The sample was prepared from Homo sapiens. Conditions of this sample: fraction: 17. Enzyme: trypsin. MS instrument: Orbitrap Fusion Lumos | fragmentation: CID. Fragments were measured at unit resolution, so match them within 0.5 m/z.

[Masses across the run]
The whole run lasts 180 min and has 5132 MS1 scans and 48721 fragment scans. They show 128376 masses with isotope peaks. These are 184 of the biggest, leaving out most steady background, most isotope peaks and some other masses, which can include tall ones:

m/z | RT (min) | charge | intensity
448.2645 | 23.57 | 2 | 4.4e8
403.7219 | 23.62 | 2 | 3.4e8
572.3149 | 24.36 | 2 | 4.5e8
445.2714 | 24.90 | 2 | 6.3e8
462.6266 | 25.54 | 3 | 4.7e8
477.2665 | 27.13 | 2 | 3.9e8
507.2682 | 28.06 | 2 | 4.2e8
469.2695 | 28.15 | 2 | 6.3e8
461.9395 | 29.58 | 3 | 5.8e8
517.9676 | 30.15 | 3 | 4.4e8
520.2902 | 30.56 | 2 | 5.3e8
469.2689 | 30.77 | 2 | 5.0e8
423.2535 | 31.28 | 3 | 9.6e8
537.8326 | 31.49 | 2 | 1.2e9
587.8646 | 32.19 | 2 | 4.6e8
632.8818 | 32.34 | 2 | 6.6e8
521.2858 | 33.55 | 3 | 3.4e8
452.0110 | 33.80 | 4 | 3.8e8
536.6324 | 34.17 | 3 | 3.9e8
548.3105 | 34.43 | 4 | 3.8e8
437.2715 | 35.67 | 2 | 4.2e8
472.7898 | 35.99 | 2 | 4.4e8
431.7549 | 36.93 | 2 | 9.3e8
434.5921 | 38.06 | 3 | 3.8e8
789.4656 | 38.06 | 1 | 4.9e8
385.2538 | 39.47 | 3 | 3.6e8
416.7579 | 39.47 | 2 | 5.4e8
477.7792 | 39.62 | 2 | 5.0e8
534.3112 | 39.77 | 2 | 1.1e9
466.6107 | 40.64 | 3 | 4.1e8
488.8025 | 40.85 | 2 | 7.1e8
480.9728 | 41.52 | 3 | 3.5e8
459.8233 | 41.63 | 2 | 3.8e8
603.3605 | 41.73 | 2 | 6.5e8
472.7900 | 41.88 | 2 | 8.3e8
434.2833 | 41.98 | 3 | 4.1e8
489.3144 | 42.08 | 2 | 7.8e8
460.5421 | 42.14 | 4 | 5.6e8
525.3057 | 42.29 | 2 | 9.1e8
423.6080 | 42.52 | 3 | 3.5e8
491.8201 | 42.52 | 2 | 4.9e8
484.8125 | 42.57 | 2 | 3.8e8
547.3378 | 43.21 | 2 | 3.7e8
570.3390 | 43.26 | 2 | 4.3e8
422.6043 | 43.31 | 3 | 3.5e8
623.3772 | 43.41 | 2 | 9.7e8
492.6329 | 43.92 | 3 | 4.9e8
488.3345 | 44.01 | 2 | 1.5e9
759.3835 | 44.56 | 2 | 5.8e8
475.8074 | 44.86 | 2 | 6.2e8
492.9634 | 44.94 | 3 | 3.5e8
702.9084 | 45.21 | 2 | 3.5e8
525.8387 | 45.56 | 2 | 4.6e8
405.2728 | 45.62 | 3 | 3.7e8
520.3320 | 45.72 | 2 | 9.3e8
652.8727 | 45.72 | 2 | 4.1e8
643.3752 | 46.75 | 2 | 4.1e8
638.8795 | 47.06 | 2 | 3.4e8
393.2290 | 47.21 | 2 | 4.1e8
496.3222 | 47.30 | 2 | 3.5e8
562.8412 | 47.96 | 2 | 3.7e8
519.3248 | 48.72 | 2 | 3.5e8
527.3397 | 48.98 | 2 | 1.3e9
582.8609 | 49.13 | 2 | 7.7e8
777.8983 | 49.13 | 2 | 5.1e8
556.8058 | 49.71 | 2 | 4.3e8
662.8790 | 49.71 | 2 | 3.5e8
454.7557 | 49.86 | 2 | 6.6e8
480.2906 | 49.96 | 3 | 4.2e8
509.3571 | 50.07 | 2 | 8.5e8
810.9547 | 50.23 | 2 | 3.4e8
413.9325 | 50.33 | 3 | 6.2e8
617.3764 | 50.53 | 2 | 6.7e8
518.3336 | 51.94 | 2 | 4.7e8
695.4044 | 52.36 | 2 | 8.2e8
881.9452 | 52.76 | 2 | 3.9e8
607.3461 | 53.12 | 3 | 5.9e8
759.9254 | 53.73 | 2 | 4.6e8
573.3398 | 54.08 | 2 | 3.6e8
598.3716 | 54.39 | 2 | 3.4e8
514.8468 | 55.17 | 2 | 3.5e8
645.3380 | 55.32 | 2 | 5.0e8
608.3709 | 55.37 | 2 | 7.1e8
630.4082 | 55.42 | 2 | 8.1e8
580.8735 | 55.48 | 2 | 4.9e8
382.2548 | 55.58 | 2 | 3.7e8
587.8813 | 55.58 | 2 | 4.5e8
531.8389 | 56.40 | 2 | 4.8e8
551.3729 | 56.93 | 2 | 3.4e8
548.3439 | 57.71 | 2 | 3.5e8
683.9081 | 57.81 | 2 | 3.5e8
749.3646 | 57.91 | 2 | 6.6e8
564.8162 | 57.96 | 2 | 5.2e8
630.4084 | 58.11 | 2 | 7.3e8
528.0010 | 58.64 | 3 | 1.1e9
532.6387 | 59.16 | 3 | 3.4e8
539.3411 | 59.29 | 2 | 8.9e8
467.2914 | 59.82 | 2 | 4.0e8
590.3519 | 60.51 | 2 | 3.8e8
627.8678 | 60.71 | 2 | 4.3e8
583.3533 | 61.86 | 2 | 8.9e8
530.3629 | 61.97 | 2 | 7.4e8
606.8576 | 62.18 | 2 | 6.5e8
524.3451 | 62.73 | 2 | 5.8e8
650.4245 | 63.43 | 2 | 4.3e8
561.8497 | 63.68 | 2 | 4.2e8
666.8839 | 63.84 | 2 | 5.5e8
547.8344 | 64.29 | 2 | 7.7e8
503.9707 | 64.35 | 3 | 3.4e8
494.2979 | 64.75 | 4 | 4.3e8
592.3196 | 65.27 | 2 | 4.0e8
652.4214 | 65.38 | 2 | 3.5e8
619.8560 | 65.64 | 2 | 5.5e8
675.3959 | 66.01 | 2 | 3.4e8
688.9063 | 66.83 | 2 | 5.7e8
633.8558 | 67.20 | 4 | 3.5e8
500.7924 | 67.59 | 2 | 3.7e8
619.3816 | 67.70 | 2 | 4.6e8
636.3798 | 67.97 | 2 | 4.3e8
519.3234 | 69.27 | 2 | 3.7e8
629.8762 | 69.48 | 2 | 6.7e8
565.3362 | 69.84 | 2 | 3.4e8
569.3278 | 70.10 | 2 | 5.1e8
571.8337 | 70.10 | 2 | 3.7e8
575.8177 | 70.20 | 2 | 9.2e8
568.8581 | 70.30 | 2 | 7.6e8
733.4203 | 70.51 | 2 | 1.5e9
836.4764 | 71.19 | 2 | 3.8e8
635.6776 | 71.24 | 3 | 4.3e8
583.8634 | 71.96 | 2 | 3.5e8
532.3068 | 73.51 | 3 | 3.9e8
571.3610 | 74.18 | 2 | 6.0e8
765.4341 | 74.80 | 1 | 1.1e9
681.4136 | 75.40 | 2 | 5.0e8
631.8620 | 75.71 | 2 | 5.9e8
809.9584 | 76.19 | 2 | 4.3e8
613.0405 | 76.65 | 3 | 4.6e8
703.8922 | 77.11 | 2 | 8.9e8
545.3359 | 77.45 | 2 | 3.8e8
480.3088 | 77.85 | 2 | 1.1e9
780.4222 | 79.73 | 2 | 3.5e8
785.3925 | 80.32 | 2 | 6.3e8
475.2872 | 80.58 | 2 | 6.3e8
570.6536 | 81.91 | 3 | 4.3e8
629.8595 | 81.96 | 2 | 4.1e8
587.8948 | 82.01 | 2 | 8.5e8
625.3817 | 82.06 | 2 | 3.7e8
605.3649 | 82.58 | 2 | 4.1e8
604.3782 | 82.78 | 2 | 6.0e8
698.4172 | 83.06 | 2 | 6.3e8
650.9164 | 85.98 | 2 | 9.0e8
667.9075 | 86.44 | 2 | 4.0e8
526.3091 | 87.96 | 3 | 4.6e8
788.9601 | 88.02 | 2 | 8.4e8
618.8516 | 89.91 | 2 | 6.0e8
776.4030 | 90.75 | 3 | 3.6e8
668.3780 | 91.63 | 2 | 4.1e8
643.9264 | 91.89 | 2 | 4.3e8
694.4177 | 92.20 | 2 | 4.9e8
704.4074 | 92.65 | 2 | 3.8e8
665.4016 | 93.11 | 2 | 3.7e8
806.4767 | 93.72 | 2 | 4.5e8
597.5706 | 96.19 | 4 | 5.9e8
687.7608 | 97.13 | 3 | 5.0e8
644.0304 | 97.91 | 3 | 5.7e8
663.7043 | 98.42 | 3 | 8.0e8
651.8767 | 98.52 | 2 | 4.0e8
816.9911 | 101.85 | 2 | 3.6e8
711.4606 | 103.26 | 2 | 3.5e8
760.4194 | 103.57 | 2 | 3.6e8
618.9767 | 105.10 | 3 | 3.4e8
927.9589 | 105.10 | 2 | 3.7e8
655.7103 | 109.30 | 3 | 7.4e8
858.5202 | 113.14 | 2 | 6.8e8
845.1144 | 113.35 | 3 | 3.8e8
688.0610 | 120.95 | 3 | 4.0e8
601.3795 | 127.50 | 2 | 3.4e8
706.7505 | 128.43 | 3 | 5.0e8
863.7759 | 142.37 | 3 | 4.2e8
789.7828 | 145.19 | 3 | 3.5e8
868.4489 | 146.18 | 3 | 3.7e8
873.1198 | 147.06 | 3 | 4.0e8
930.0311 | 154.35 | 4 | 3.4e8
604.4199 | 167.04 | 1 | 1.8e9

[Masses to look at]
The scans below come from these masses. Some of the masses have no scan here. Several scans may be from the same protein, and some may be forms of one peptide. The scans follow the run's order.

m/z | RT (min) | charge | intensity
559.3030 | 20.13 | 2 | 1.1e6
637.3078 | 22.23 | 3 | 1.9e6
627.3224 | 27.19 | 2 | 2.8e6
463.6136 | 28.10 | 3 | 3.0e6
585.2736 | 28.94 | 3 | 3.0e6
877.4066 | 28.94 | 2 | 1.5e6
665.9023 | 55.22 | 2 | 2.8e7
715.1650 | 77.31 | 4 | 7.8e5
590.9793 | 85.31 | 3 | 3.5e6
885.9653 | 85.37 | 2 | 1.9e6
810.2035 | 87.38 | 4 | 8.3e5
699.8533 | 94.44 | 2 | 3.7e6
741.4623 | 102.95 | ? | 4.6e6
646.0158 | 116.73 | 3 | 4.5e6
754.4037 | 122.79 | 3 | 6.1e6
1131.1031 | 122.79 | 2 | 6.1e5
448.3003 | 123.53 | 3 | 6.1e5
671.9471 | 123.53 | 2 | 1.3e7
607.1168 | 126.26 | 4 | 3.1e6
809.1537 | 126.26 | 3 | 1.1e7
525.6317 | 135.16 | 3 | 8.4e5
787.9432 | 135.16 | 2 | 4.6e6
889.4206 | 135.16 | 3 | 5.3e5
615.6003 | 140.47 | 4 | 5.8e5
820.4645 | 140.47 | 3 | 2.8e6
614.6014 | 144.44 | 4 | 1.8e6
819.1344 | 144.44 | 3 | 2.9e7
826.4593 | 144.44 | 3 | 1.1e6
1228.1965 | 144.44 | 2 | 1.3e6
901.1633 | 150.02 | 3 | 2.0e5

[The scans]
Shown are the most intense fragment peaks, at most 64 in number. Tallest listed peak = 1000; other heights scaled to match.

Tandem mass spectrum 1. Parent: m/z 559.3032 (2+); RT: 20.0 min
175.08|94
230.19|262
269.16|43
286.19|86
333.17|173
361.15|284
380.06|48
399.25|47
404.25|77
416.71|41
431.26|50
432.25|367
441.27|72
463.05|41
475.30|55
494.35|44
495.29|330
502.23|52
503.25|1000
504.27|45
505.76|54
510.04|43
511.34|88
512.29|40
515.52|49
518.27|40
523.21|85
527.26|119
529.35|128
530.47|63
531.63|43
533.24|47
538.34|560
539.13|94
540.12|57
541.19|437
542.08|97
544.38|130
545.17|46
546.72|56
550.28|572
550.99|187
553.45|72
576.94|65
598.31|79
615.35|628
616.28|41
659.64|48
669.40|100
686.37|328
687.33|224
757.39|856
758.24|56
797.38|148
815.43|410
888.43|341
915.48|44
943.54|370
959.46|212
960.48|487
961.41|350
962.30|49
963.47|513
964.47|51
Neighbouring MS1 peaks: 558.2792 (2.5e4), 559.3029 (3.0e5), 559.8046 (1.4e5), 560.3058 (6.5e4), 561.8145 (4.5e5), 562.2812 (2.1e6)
ID: (+229.16)-MAAPSQQR (very strong)
Source protein: Cytosolic iron-sulfur assembly component 3 (CIAO3, Q9H6Q4)
What each peak is: y1 175.08, y2-NH3 286.19, a1 333.17, b1 361.15, a2 404.25, y3 431.26, b2 432.25, a3 475.30, b3 503.25, b3 M+1 504.27, y4 518.27, p-H2O^2+ 550.28, y5-NH3 598.31, y5 615.35, y5 M+1 616.28, b5-H2O 669.40, y6 686.37, y7 757.39, y7 M+1 758.24, b6-H2O 797.38, b6 815.43, a7 915.48, b7 943.54

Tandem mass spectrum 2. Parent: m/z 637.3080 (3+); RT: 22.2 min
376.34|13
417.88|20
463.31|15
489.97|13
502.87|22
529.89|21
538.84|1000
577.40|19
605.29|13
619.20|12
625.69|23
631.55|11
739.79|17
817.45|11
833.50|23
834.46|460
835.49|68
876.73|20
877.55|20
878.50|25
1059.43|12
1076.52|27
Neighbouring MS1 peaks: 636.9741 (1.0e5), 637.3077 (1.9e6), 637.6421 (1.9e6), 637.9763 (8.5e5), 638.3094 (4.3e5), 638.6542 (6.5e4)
ID: (+229.16)-RC(+57.02)PTC(+57.02)GDPC(+57.02)NSK(+229.16) (strong)
Source protein: Integrin beta-6 (ITGB6, P18564)
What each peak is: y1 376.34, y2 463.31, b7-H2O^2+ 529.89, b7^2+ 538.84, y3 577.40, y5 834.46, y5 M+1 835.49, b7 1076.52

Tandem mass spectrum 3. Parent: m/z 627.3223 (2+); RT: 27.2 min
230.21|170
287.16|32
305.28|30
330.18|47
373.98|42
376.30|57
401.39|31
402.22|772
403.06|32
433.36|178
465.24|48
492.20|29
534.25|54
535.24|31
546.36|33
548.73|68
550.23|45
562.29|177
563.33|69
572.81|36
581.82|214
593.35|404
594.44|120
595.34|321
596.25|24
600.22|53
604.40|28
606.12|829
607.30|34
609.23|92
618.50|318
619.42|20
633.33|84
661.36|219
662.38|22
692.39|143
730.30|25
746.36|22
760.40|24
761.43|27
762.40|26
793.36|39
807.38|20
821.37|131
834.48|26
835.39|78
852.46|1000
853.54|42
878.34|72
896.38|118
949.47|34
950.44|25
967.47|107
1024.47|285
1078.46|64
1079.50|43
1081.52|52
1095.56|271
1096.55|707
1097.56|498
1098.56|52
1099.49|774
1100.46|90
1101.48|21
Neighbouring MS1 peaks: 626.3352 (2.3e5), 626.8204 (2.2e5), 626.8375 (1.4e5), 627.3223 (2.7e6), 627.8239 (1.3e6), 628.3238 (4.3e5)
ID: (+229.16)-GDC(+57.02)VC(+57.02)GK(+229.16) (very strong)
Source protein: Integrin beta-6 (ITGB6, P18564)
What each peak is: b1 287.16, y1 376.30, b2 402.22, b2 M+1 403.06, y2 433.36, a3 534.25, b3 562.29, b3 M+1 563.33, y3 593.35, y3 M+1 594.44, p-H2O^2+ 618.50, a4 633.33, b4 661.36, b4 M+1 662.38, y4 692.39, a5 793.36, b5 821.37, y5-H2O 834.48, y5-NH3 835.39, y5 852.46, y5 M+1 853.54, b6 878.34, y6-H2O 949.47, y6 967.47

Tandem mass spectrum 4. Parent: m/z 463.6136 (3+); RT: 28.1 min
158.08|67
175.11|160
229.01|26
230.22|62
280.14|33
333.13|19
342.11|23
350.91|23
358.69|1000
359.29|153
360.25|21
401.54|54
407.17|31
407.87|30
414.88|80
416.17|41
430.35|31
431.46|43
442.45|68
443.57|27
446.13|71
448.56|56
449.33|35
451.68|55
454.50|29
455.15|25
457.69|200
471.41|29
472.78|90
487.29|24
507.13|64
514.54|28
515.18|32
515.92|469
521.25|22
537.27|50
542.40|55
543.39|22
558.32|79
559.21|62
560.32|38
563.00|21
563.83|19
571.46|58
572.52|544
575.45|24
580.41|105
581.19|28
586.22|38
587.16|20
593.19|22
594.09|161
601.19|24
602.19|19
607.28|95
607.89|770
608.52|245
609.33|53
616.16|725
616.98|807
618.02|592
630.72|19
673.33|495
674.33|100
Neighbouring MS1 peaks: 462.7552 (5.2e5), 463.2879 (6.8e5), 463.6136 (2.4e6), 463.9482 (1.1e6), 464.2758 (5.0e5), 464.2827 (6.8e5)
ID: (+229.16)-EQADK(+229.16)LAR (very strong)
Source protein: Ras-related protein Rab-13 (RAB13, P51153)
What each peak is: y1 175.11, y4^2+ 358.69, p-H2O^3+ 457.69, b2 487.29, b5^2+ or y7^2+ 515.92, b3 558.32, b6^2+ 572.52, b7^2+ 607.89, b4 673.33, b4 M+1 674.33

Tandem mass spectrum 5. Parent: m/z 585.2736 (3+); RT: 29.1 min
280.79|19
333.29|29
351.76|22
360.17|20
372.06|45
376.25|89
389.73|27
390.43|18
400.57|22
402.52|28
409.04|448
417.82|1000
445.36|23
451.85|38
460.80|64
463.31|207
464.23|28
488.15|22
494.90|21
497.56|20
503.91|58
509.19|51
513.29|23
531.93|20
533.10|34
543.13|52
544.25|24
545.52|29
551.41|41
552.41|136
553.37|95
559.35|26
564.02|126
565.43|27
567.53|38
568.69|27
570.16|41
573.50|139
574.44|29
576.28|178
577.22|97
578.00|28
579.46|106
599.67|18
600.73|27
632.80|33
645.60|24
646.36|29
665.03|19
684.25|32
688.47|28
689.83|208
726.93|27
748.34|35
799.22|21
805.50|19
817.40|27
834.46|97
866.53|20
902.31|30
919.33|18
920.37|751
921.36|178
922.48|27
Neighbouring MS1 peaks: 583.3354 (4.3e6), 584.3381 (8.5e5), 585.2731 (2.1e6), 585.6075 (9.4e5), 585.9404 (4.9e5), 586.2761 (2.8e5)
Relative to scan 2, the neutral mass is about 156.10 Da lighter. The peaks in common include scan 2's y1, y2 and y5. Moved by the same mass: that scan's b7 to 920.37 (b6 here).
ID: (+229.16)-C(+57.02)PTC(+57.02)GDPC(+57.02)NSK(+229.16) (very strong)
Source protein: Integrin beta-6 (ITGB6, P18564)
What each peak is: y1 376.25, y5^2+ 417.82, y2 463.31, y2 M+1 464.23, y7^2+ 503.91, b7^2+ 509.19, y3-H2O 559.35, p-H2O^3+ 579.46, b10^2+ 689.83, b4 748.34, y5 834.46, b6 920.37, b6 M+1 921.36

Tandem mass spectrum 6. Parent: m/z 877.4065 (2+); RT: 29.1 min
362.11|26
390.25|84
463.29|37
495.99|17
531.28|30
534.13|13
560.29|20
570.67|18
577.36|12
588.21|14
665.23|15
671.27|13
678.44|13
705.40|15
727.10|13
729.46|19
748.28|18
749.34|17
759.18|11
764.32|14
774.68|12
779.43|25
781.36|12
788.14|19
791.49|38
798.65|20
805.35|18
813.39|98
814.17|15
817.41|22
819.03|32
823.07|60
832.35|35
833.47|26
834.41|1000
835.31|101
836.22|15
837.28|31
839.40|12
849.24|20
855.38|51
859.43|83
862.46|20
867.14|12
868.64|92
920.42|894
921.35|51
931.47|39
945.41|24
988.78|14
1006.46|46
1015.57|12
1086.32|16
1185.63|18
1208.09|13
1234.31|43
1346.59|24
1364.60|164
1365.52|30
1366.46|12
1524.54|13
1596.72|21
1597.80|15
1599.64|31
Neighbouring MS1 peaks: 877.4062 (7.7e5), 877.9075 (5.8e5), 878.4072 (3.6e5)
The same neutral mass as scan 5, at another charge and at about the same time. Recurring here: scan 5's b6, y2 and y5.
ID: (+229.16)-C(+57.02)PTC(+57.02)GDPC(+57.02)NSK(+229.16) (very strong)
Source protein: Integrin beta-6 (ITGB6, P18564)
What each peak is: a1 362.11, b1 390.25, y2 463.29, y3 577.36, b5 805.35, y5-NH3 817.41, y5 834.41, y5 M+1 835.31, p-H2O^2+ 868.64, b6 920.42, b6 M+1 921.35, y6-H2O 931.47, y7 1006.46, y10-H2O 1346.59, y10 1364.60, y10 M+1 1365.52

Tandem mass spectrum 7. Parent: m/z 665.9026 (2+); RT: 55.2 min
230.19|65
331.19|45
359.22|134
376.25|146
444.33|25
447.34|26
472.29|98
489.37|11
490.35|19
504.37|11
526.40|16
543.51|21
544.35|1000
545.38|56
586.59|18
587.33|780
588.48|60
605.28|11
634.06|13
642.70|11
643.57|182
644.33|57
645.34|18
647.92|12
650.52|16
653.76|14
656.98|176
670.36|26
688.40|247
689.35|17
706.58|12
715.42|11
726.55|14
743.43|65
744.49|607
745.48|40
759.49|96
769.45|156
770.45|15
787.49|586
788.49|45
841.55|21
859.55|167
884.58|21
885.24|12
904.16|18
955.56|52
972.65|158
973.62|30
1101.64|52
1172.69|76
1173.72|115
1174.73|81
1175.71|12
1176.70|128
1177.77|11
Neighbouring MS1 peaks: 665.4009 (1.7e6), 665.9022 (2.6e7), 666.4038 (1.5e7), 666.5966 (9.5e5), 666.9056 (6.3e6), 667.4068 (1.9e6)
ID: (+229.16)-ELDTVPAK(+229.16) (very strong)
Source protein: SH3 and PX domain-containing protein 2A (SH3PXD2A, Q5TCZ1)
What each peak is: a1 331.19, b1 359.22, y1 376.25, a2 444.33, y2 447.34, b2 472.29, y3 544.35, y3 M+1 545.38, b3 587.33, b3 M+1 588.48, y4 643.57, p-H2O^2+ 656.98, b4-H2O 670.36, b4 688.40, b4 M+1 689.35, y5 744.49, y5 M+1 745.48, a5 759.49, b5-H2O 769.45, b5-H2O M+1 770.45, b5 787.49, b5 M+1 788.49, y6-H2O 841.55, y6 859.55, b6 884.58, y7 972.65, y7 M+1 973.62

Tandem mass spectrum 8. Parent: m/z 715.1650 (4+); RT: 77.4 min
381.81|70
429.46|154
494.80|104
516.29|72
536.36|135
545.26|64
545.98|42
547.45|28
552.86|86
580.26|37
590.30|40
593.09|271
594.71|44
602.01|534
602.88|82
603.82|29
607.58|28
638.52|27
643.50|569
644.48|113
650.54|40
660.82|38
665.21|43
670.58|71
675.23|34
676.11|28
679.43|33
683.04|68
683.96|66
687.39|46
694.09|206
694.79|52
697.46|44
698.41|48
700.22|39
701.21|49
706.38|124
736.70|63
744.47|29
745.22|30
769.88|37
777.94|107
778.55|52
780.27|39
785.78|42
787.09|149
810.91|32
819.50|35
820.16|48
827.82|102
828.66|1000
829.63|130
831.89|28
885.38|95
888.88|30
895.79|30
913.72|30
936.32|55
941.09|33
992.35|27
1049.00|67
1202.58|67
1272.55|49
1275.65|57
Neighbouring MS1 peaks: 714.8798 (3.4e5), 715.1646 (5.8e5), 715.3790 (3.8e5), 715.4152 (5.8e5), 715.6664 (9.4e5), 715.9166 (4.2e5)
ID: (+229.16)-RSSSDLITLPATTPPC(+57.02)PTK(+229.16)K(+229.16) (very strong)
Source protein: SH3 and PX domain-containing protein 2A (SH3PXD2A, Q5TCZ1)
What each peak is: b7^2+ 494.80, b8-H2O^2+ 536.36, y11^3+ 552.86, b9-H2O^2+ 593.09, b9^2+ 602.01, y7^2+ 643.50, b10^2+ 650.54, y8^2+ 694.09, b13-H2O^2+ 777.94, b13^2+ 787.09, y11^2+ 828.66, y12^2+ 885.38, y4-H2O 913.72, b9 1202.58

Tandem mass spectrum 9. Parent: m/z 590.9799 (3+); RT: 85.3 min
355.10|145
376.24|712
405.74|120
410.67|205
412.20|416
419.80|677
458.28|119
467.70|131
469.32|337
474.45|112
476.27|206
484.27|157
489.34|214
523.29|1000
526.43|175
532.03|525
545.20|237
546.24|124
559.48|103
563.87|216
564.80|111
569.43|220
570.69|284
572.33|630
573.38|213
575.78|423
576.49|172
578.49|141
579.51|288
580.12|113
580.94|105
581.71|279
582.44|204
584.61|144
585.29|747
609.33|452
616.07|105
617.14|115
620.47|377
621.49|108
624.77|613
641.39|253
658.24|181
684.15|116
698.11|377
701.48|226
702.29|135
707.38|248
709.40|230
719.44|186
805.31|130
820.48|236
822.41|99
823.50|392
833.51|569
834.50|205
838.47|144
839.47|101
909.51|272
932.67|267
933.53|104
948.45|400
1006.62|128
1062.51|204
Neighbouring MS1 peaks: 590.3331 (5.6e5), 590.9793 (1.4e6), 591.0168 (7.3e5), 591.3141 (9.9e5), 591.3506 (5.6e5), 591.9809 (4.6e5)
ID: (+229.16)-SFENIQNWM(+15.99)K(+229.16) (very strong)
Source protein: Ras-related protein Rab-13 (RAB13, P51153)
What each peak is: y1 376.24, b5^2+ 410.67, y4^2+ 412.20, y5^2+ 476.27, y2 523.29, b7^2+ 532.03, p-H2O^3+ 585.29, b8^2+ 624.77, b9^2+ 698.11, b4 707.38, y3 709.40, b5 820.48, y4 823.50, b6 948.45, b7 1062.51

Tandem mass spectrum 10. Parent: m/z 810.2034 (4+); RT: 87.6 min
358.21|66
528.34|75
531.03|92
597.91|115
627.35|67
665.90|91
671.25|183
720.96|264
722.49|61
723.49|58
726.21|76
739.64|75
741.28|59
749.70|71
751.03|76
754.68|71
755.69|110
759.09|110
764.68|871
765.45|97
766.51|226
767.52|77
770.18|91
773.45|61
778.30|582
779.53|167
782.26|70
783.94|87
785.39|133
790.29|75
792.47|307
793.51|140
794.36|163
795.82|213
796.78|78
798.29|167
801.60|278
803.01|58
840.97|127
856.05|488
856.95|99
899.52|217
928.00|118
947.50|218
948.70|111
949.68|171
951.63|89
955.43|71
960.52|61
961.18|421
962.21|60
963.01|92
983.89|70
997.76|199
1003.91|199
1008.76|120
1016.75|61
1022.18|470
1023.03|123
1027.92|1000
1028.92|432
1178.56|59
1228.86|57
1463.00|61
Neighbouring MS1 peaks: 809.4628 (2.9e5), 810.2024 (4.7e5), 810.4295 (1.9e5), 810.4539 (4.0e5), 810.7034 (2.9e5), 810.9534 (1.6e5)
ID: (+229.16)-QVAVRPQSVFVSPPPK(+229.16)DNNLSC(+57.02)ALR (very strong)
Source protein: SH3 and PX domain-containing protein 2A (SH3PXD2A, Q5TCZ1)
What each peak is: b1 358.21, b3 528.34, b9^2+ 597.91, b4 627.35, b10^2+ 671.25, b11^2+ 720.96, y11^2+ 759.09, b12^2+ or b17^3+ 764.68, b5-NH3 766.51, b5-NH3 M+1 767.52, y13^2+ 856.05, y14^2+ 899.52, y23^3+ 928.00, y8 947.50, y24^3+ 961.18, b7 1008.76, b24^3+ 1022.18

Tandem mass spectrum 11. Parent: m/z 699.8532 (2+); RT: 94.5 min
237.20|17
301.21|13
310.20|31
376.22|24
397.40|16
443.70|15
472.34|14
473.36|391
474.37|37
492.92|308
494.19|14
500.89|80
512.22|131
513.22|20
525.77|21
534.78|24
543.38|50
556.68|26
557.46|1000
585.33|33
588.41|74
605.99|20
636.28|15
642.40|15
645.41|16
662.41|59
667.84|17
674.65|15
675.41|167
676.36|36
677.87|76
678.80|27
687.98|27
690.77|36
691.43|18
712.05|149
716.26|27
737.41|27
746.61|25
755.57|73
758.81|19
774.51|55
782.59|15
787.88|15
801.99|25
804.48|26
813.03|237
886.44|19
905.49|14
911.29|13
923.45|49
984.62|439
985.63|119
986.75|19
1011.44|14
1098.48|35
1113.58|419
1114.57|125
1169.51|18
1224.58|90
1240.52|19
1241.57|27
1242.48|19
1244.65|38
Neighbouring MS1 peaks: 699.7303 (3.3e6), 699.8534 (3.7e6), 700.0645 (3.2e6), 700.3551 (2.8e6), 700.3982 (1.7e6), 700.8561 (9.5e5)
ID: unassigned

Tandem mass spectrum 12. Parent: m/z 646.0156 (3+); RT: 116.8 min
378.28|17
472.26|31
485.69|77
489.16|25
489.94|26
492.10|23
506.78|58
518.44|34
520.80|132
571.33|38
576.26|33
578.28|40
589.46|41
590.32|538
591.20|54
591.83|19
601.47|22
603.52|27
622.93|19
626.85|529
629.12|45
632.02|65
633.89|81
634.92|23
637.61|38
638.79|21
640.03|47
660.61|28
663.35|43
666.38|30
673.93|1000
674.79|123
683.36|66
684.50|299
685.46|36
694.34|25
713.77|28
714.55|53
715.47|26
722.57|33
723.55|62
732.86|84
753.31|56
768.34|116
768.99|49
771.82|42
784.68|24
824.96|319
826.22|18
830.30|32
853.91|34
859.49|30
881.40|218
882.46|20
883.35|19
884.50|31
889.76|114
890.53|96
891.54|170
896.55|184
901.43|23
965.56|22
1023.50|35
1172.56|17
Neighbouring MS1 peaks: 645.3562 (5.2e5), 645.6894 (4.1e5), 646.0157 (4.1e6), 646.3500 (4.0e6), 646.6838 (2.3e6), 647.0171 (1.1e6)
ID: (+229.16)-NMDYMRPDIVALLR (very strong)
Source protein: Unconventional myosin-IXb (MYO9B, Q13459)
What each peak is: y4 472.26, b6^2+ 520.80, y5 571.33, b3 590.32, b3 M+1 591.20, b8^2+ 626.85, y11^2+ 673.93, b9^2+ 683.36, y6 684.50, y6 M+1 685.46, b10^2+ 732.86, b4 753.31, b11^2+ 768.34, b12^2+ 824.96, b13^2+ 881.40, b5 884.50, y8 896.55, b6-NH3 1023.50

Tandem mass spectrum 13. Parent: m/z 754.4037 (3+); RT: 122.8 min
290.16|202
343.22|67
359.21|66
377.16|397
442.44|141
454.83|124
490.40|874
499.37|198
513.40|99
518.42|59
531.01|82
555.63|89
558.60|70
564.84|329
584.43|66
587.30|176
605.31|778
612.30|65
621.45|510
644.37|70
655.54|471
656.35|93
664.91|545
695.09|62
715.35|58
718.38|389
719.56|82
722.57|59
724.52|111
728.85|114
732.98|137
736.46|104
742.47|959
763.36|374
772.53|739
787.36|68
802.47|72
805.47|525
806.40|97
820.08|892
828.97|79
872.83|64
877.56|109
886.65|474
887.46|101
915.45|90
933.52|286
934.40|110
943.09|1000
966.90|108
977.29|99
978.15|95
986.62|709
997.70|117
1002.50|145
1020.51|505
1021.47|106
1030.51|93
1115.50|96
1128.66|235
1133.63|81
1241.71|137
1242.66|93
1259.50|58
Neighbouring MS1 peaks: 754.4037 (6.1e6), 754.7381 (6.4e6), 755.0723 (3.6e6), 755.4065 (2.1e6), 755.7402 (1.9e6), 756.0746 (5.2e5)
ID: (+229.16)-LVAAASPSAMLSQSLDLSDR (very strong)
Source protein: Unconventional myosin-IXb (MYO9B, Q13459)
What each peak is: y2 290.16, b1 343.22, y3-H2O 359.21, y3 377.16, b2 442.44, y4 490.40, b9^2+ 499.37, b3 513.40, b10^2+ 564.84, b4 584.43, y5-H2O 587.30, y5 605.31, b11-H2O^2+ 612.30, b11^2+ 621.45, b5 655.54, b5 M+1 656.35, b12^2+ 664.91, y6 718.38, y6 M+1 719.56, b6-H2O 724.52, b13^2+ 728.85, b6 742.47, b14-H2O^2+ 763.36, b14^2+ 772.53, y7-H2O 787.36, y7 805.47, y7 M+1 806.40, b15-H2O^2+ 820.08, b15^2+ 828.97, b16-H2O^2+ 877.56, b16^2+ 886.65, y8-H2O 915.45, y8 933.52, y8 M+1 934.40, b17^2+ 943.09, b18^2+ 986.62, b9 997.70, y9-H2O 1002.50, y9 1020.51, y9 M+1 1021.47, b10 1128.66, y10 1133.63, b11 1241.71, b11 M+1 1242.66

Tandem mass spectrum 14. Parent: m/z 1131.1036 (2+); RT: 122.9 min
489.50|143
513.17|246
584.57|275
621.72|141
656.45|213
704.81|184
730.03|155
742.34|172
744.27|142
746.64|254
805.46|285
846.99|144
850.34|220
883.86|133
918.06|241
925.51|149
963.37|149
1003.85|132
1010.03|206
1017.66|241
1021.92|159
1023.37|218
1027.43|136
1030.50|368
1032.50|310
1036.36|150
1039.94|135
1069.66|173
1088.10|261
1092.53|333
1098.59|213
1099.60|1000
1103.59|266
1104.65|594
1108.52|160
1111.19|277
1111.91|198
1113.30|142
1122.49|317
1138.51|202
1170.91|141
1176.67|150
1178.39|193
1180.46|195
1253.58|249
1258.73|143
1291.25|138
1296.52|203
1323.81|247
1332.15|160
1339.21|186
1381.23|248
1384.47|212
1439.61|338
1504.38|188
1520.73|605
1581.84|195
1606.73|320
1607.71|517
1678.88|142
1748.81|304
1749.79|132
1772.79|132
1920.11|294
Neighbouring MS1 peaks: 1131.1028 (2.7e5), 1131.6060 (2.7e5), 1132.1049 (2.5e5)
Same neutral mass as scan 13, in a different charge state and at about the same time. Recurring here: that scan's b3, b4, b6 and y7.
ID: (+229.16)-LVAAASPSAMLSQSLDLSDR (strong)
Source protein: Unconventional myosin-IXb (MYO9B, Q13459)
What each peak is: b3 513.17, b4 584.57, b6 742.34, y7 805.46, p-H2O^2+ 1122.49, y15 1606.73, y17 1748.81, y17 M+1 1749.79

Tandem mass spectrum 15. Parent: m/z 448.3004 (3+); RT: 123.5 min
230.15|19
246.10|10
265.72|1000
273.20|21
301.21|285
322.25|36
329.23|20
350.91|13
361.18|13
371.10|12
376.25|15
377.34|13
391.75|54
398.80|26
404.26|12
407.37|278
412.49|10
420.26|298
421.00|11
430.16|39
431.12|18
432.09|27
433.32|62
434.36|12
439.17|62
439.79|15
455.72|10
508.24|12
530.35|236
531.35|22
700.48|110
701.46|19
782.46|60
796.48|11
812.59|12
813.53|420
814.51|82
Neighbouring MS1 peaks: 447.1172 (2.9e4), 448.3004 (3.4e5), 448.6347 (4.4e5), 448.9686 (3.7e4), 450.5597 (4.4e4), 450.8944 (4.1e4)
ID: (+229.16)-IIPFLPGK(+229.16) (very strong)
Source protein: SH3 and PX domain-containing protein 2A (SH3PXD2A, Q5TCZ1) (or a close relative)
What each peak is: y3^2+ 265.72, y4^2+ 322.25, b5^2+ 407.37, y2 433.32, y2 M+1 434.36, y3 530.35, y3 M+1 531.35, b4 700.48, b4 M+1 701.46, b5 813.53, b5 M+1 814.51

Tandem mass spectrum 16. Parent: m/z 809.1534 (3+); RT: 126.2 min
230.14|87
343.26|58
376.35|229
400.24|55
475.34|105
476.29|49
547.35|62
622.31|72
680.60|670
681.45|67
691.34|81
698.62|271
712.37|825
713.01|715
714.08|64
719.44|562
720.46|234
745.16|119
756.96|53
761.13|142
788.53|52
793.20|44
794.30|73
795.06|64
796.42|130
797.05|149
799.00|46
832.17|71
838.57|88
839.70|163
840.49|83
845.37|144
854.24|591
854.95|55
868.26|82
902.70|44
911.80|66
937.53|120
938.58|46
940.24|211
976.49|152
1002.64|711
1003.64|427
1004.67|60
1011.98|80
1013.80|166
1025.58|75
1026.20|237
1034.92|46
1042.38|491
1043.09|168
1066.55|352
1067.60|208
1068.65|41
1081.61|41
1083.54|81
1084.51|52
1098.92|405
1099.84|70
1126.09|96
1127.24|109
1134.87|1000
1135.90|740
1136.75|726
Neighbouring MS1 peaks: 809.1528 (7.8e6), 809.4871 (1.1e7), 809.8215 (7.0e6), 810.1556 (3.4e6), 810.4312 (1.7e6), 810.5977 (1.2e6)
ID: (+229.16)-LGFGSFVEK(+229.16)PVSPFVK(+229.16) (very strong)
Source protein: Integrin beta-6 (ITGB6, P18564)
What each peak is: b1 343.26, y1 376.35, b2 400.24, y2 475.34, b3 547.35, y3 622.31, y8^2+ 680.60, b5 691.34, b9^2+ 712.37, y4 719.44, y4 M+1 720.46, y9^2+ 745.16, b10^2+ 761.13, y5-H2O 788.53, b6 838.57, b12^2+ 854.24, y11^2+ 868.26, y12^2+ 911.80, b7 937.53, b7 M+1 938.58, y13^2+ 940.24, b14^2+ 976.49, y7 1002.64, y7 M+1 1003.64, y14^2+ 1013.80, b15^2+ 1025.58, y15^2+ 1042.38, b8 1066.55, b8 M+1 1067.60

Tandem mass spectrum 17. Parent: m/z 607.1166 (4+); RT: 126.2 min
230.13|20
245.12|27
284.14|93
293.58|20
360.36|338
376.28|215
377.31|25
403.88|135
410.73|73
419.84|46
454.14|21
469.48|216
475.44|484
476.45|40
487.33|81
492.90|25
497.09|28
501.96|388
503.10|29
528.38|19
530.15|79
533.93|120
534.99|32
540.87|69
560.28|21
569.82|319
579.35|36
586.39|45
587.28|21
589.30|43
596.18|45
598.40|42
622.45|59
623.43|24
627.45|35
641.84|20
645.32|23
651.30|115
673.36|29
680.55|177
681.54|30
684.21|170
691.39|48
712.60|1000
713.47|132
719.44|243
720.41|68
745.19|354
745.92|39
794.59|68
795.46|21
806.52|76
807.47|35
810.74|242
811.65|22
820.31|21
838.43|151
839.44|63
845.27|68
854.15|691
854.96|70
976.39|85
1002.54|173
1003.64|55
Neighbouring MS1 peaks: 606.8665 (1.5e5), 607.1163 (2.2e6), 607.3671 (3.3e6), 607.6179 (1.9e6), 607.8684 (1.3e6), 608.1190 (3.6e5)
The same neutral mass as scan 16, in a different charge state and at about the same time. The peaks in common include that scan's b14^2+, y1, y2, y3, y4, y7, y8^2+ and y9^2+.
ID: (+229.16)-LGFGSFVEK(+229.16)PVSPFVK(+229.16) (very strong)
Source protein: Integrin beta-6 (ITGB6, P18564)
What each peak is: y4^2+ 360.36, y1 376.28, y1 M+1 377.31, y5^2+ 403.88, b7^2+ 469.48, y2 475.44, y2 M+1 476.45, y7^2+ 501.96, b8^2+ 533.93, b4-H2O 586.39, b4-H2O M+1 587.28, y3 622.45, y3 M+1 623.43, b5-H2O 673.36, y8^2+ 680.55, b5 691.39, b9^2+ 712.60, y4 719.44, y4 M+1 720.41, y9^2+ 745.19, y10^2+ 794.59, y5 806.52, y5 M+1 807.47, b11^2+ 810.74, b6 838.43, b6 M+1 839.44, b12^2+ 854.15, b14^2+ 976.39, y7 1002.54, y7 M+1 1003.64

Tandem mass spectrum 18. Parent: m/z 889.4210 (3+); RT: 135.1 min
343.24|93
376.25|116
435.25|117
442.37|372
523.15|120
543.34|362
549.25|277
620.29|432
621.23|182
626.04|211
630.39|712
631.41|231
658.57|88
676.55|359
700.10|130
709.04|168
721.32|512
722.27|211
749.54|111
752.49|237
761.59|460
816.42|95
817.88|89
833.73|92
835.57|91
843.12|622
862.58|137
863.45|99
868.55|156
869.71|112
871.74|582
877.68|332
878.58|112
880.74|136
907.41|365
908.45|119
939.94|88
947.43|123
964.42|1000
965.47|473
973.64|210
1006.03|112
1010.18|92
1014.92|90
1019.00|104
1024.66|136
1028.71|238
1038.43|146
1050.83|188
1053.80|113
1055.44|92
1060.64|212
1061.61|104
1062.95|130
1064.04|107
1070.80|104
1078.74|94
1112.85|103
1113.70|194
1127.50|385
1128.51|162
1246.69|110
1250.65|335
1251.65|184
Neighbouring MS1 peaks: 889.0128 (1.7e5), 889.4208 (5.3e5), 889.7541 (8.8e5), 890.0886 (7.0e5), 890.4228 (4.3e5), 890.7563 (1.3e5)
ID: (+229.16)-LVTSPC(+47.98)C(+57.02)IVTSTYGWTANMER (strong)
Source protein: Heat shock protein HSP 90-alpha (HSP90AA1, P07900)
What each peak is: b1 343.24, y3 435.25, b2 442.37, b3 543.34, y4 549.25, y5 620.29, y5 M+1 621.23, b4 630.39, b4 M+1 631.41, y11^2+ 658.57, b10^2+ 676.55, y12^2+ 709.04, y6 721.32, y6 M+1 722.27, b12-H2O^2+ 761.59, b13-H2O^2+ 843.12, b14^2+ 880.74, y7 907.41, y7 M+1 908.45, y8-NH3 947.43, y8 964.42, y8 M+1 965.47, b15^2+ 973.64, y17^2+ 1019.00, b7 1038.43, y19^2+ 1112.85, y9 1127.50, y9 M+1 1128.51, b20^2+ 1246.69, b9 1250.65, b9 M+1 1251.65

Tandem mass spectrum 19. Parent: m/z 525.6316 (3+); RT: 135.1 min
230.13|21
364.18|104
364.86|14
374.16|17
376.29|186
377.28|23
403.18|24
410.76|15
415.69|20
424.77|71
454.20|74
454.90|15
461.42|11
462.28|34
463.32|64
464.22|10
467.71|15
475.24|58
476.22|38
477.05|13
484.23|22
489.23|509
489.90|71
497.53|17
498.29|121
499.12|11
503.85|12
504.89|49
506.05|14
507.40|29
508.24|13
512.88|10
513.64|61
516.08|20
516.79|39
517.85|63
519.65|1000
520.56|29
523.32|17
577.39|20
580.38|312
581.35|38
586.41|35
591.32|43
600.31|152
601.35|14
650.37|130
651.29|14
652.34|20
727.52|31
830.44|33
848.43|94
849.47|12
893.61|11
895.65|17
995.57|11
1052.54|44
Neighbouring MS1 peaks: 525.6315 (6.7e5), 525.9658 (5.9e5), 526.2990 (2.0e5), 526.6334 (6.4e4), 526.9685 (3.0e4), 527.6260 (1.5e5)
ID: (+229.16)-FC(+57.02)LPTFGFK(+229.16) (very strong)
Source protein: Integrin beta-6 (ITGB6, P18564)
What each peak is: y4^2+ 364.18, y1 376.29, b1 377.28, b5-H2O^2+ 415.69, b5^2+ 424.77, y6^2+ 463.32, b6-H2O^2+ 489.23, b6^2+ 498.29, b7-H2O^2+ 517.85, y3 580.38, y3 M+1 581.35, b8^2+ or y8^2+ 600.31, b3 650.37, b3 M+1 651.29, y4 727.52, b5-H2O 830.44, b5 848.43, b5 M+1 849.47, b6 995.57, b7 1052.54

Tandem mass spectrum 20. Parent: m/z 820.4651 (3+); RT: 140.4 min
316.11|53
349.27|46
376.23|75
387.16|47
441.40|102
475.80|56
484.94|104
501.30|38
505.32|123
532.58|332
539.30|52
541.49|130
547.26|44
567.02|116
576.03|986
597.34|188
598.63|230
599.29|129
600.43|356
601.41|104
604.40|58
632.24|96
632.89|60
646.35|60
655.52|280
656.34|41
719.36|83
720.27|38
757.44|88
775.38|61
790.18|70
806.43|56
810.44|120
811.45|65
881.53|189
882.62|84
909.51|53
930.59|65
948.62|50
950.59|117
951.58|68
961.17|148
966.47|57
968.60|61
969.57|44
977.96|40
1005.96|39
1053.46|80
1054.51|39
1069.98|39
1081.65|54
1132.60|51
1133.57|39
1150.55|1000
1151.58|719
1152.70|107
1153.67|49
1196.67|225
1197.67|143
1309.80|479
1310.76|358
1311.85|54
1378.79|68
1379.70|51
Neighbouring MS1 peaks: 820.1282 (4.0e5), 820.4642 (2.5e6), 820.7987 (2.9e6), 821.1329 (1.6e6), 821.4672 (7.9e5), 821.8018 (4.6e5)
ID: (+229.16)-GLTVPIASIDIPSGW(+3.99)DVEK(+229.16) (strong)
Source protein: NAD(P)H-hydrate epimerase (NAXE, Q8NCW5)
What each peak is: y1 376.23, b7^2+ 441.40, b8^2+ 484.94, b3 501.30, y2 505.32, b9-H2O^2+ 532.58, b9^2+ 541.49, y8^2+ 576.03, b10^2+ 598.63, b4 600.43, b4 M+1 601.41, y3 604.40, y9^2+ 632.24, b11-H2O^2+ 646.35, b11^2+ 655.52, y4 719.36, y4 M+1 720.27, y12^2+ 790.18, b6 810.44, b6 M+1 811.45, b7 881.53, b7 M+1 882.62, y5 909.51, y15^2+ 930.59, b8-H2O 950.59, b8-H2O M+1 951.58, y6 966.47, b8 968.60, b8 M+1 969.57, b17^2+ 977.96, y7 1053.46, y7 M+1 1054.51, b9 1081.65, y8-H2O 1132.60, y8 1150.55, y8 M+1 1151.58, b10 1196.67, b10 M+1 1197.67, b11 1309.80, b11 M+1 1310.76

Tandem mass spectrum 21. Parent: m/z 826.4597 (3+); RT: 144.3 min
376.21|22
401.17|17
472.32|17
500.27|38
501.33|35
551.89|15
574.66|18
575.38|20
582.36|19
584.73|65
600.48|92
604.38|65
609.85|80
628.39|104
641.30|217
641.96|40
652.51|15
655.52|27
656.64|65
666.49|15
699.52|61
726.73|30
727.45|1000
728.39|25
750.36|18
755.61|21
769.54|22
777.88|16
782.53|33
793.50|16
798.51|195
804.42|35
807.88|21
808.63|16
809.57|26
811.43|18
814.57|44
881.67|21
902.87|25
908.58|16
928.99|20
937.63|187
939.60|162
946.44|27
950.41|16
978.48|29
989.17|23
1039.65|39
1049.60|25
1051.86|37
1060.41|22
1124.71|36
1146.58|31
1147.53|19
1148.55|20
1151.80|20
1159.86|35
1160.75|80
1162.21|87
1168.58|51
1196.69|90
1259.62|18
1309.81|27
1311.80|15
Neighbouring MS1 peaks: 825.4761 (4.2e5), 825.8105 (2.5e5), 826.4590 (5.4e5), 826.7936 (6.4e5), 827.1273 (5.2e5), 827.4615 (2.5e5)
Relative to scan 20, this peptide measures about 17.98 Da heavier. Shared peaks include that scan's b3, b4, b7, b10, b11, b11^2+, y1 and y3. Shifted by that mass, divided by the ion's charge: scan 20's y8 to 1168.58, y9^2+ to 641.30, y15^2+ to 939.60.
ID: (+229.16)-GLTVPIASIDIPSGWDVEK(+229.16) plus a sodium ion in place of a proton (+21.982 Da), site not determined (strong)
Source protein: NAD(P)H-hydrate epimerase (NAXE, Q8NCW5)
What each peak is: y1 376.21, b3 501.33, b4 600.48, y3 604.38, y9^2+ 641.30, b11^2+ 655.52, y11^2+ 755.61, a6 782.53, b7 881.67, b16^2+ 937.63, y15^2+ 939.60, y16^2+ 989.17, y17^2+ 1039.65, y8 1168.58, b10 1196.69, b11 1309.81

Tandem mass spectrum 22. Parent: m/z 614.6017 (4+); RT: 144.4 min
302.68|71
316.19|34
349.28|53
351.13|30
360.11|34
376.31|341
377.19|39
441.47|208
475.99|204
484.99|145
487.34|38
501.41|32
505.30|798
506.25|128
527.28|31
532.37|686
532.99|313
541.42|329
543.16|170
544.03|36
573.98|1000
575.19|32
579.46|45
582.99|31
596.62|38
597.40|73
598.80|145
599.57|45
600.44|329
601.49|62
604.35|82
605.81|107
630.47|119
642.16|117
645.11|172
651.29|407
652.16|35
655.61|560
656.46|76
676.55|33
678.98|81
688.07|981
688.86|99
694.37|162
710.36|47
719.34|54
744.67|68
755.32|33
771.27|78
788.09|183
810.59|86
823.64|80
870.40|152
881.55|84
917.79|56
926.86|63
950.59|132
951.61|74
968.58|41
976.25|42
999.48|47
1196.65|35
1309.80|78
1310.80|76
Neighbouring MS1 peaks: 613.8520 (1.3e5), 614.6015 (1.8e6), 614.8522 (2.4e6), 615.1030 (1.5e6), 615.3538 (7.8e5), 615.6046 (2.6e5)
Against scan 20, this peptide measures about 4.00 Da lighter. Shared peaks include that scan's b10, b10^2+, b11, b11^2+, y1, y2, y3 and y4. Shifted by that mass, divided by the ion's charge: that scan's b17^2+ to 976.25, y8^2+ to 573.98, y9^2+ to 630.47, y12^2+ to 788.09.
ID: (+229.16)-GLTVPIASIDIPSGWDVEK(+229.16) (very strong)
Source protein: NAD(P)H-hydrate epimerase (NAXE, Q8NCW5)
What each peak is: y3^2+ 302.68, y1 376.31, y1 M+1 377.19, b7^2+ 441.47, b8^2+ 484.99, y2-H2O 487.34, b3 501.41, y2 505.30, y2 M+1 506.25, b9-H2O^2+ 532.37, b9^2+ 541.42, y8^2+ 573.98, b10^2+ 598.80, b4 600.44, b4 M+1 601.49, y3 604.35, y9^2+ 630.47, b11^2+ 655.61, y10-H2O^2+ 678.98, y10^2+ 688.07, y4 719.34, y11^2+ 744.67, y12^2+ 788.09, b6 810.59, y13^2+ 823.64, b7 881.55, b8-H2O 950.59, b8-H2O M+1 951.61, b8 968.58, b17^2+ 976.25, b10 1196.65, b11 1309.80, b11 M+1 1310.80

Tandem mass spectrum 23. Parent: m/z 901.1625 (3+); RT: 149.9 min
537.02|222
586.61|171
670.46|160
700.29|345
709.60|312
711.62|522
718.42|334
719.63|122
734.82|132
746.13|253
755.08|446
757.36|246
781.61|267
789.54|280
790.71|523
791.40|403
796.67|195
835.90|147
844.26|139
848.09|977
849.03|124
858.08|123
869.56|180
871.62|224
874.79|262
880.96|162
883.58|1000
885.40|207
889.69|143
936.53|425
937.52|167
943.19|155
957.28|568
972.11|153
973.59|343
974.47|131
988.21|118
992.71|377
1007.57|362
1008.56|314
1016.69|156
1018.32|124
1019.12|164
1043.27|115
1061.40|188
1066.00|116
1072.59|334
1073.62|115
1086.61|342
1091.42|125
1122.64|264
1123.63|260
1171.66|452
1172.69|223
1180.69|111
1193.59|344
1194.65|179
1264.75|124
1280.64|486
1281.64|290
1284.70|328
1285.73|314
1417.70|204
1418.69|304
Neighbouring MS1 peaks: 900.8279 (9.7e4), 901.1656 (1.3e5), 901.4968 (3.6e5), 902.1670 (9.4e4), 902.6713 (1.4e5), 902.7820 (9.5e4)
ID: (+229.16)-IIVDSSEVVIHSADAFAPVAYLR (very strong)
Source protein: Diphthine--ammonia ligase (DPH6, Q7L8W6)
What each peak is: b4 670.46, y13^2+ 709.60, b11^2+ 711.62, y6 718.42, b12-H2O^2+ 746.13, b12^2+ 755.08, y7 789.54, b13^2+ 790.71, b14^2+ 848.09, b15^2+ 883.58, y8 936.53, y8 M+1 937.52, b16^2+ 957.28, b17^2+ 992.71, y9 1007.57, y19^2+ 1016.69, b8 1072.59, b8 M+1 1073.62, y10 1122.64, b9 1171.66, b9 M+1 1172.69, y11 1193.59, y11 M+1 1194.65, y12 1280.64, y12 M+1 1281.64, b10 1284.70, b10 M+1 1285.73, y13 1417.70

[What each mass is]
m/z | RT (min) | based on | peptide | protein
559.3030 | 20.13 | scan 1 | (+229.16)-MAAPSQQR | CIAO3
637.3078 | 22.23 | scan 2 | (+229.16)-RC(+57.02)PTC(+57.02)GDPC(+57.02)NSK(+229.16) | ITGB6
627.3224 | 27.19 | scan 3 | (+229.16)-GDC(+57.02)VC(+57.02)GK(+229.16) | ITGB6
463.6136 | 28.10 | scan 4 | (+229.16)-EQADK(+229.16)LAR | RAB13
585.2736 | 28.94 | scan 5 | (+229.16)-C(+57.02)PTC(+57.02)GDPC(+57.02)NSK(+229.16) | ITGB6
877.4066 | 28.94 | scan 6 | (+229.16)-C(+57.02)PTC(+57.02)GDPC(+57.02)NSK(+229.16) | ITGB6
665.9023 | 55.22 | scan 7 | (+229.16)-ELDTVPAK(+229.16) | SH3PXD2A
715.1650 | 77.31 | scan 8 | (+229.16)-RSSSDLITLPATTPPC(+57.02)PTK(+229.16)K(+229.16) | SH3PXD2A
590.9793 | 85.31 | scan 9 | (+229.16)-SFENIQNWM(+15.99)K(+229.16) | RAB13
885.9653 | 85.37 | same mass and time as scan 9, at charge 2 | (+229.16)-SFENIQNWM(+15.99)K(+229.16) | RAB13
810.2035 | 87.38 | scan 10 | (+229.16)-QVAVRPQSVFVSPPPK(+229.16)DNNLSC(+57.02)ALR | SH3PXD2A
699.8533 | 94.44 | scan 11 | not assigned | -
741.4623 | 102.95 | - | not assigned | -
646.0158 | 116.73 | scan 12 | (+229.16)-NMDYMRPDIVALLR | MYO9B
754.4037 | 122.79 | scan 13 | (+229.16)-LVAAASPSAMLSQSLDLSDR | MYO9B
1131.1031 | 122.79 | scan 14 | (+229.16)-LVAAASPSAMLSQSLDLSDR | MYO9B
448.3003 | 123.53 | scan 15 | (+229.16)-IIPFLPGK(+229.16) | SH3PXD2A (or a close relative)
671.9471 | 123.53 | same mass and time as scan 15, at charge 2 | (+229.16)-IIPFLPGK(+229.16) | SH3PXD2A (or a close relative)
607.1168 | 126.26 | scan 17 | (+229.16)-LGFGSFVEK(+229.16)PVSPFVK(+229.16) | ITGB6
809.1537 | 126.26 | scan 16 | (+229.16)-LGFGSFVEK(+229.16)PVSPFVK(+229.16) | ITGB6
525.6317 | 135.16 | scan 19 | (+229.16)-FC(+57.02)LPTFGFK(+229.16) | ITGB6
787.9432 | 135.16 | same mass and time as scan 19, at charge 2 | (+229.16)-FC(+57.02)LPTFGFK(+229.16) | ITGB6
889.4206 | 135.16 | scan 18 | (+229.16)-LVTSPC(+47.98)C(+57.02)IVTSTYGWTANMER | HSP90AA1
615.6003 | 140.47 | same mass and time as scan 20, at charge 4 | (+229.16)-GLTVPIASIDIPSGW(+3.99)DVEK(+229.16) | NAXE
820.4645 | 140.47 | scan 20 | (+229.16)-GLTVPIASIDIPSGW(+3.99)DVEK(+229.16) | NAXE
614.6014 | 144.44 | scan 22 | (+229.16)-GLTVPIASIDIPSGWDVEK(+229.16) | NAXE
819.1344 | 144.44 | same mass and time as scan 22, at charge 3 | (+229.16)-GLTVPIASIDIPSGWDVEK(+229.16) | NAXE
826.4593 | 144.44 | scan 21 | (+229.16)-GLTVPIASIDIPSGWDVEK(+229.16) with a sodium ion in place of a proton (+21.982 Da) (unlocalised) | NAXE
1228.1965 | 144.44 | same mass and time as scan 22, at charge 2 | (+229.16)-GLTVPIASIDIPSGWDVEK(+229.16) | NAXE
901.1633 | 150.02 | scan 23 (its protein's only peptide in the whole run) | (+229.16)-IIVDSSEVVIHSADAFAPVAYLR | DPH6 (rests on one peptide)

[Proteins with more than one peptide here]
- Scans 2, 3, 5, 6, 16, 17 and 19: 5 peptides of Integrin beta-6 (ITGB6, P18564). These scans cover residues 172-187, 203-211, 595-601 and 616-627 of its 788 residues.
- Scans 4 and 9: 2 peptides of Ras-related protein Rab-13 (RAB13, P51153). These scans cover residues 95-104 and 134-141 of its 203 residues.
- Scans 7, 8, 10 and 15: 4 peptides of SH3 and PX domain-containing protein 2A (SH3PXD2A, Q5TCZ1). These scans cover residues 71-78, 817-836, 908-915 and 974-998 of its 1133 residues. 1 of the peptides could also come from a close relative.
- Scans 12, 13 and 14: 2 peptides of Unconventional myosin-IXb (MYO9B, Q13459). These scans cover residues 651-664 and 1318-1337 of its 2157 residues.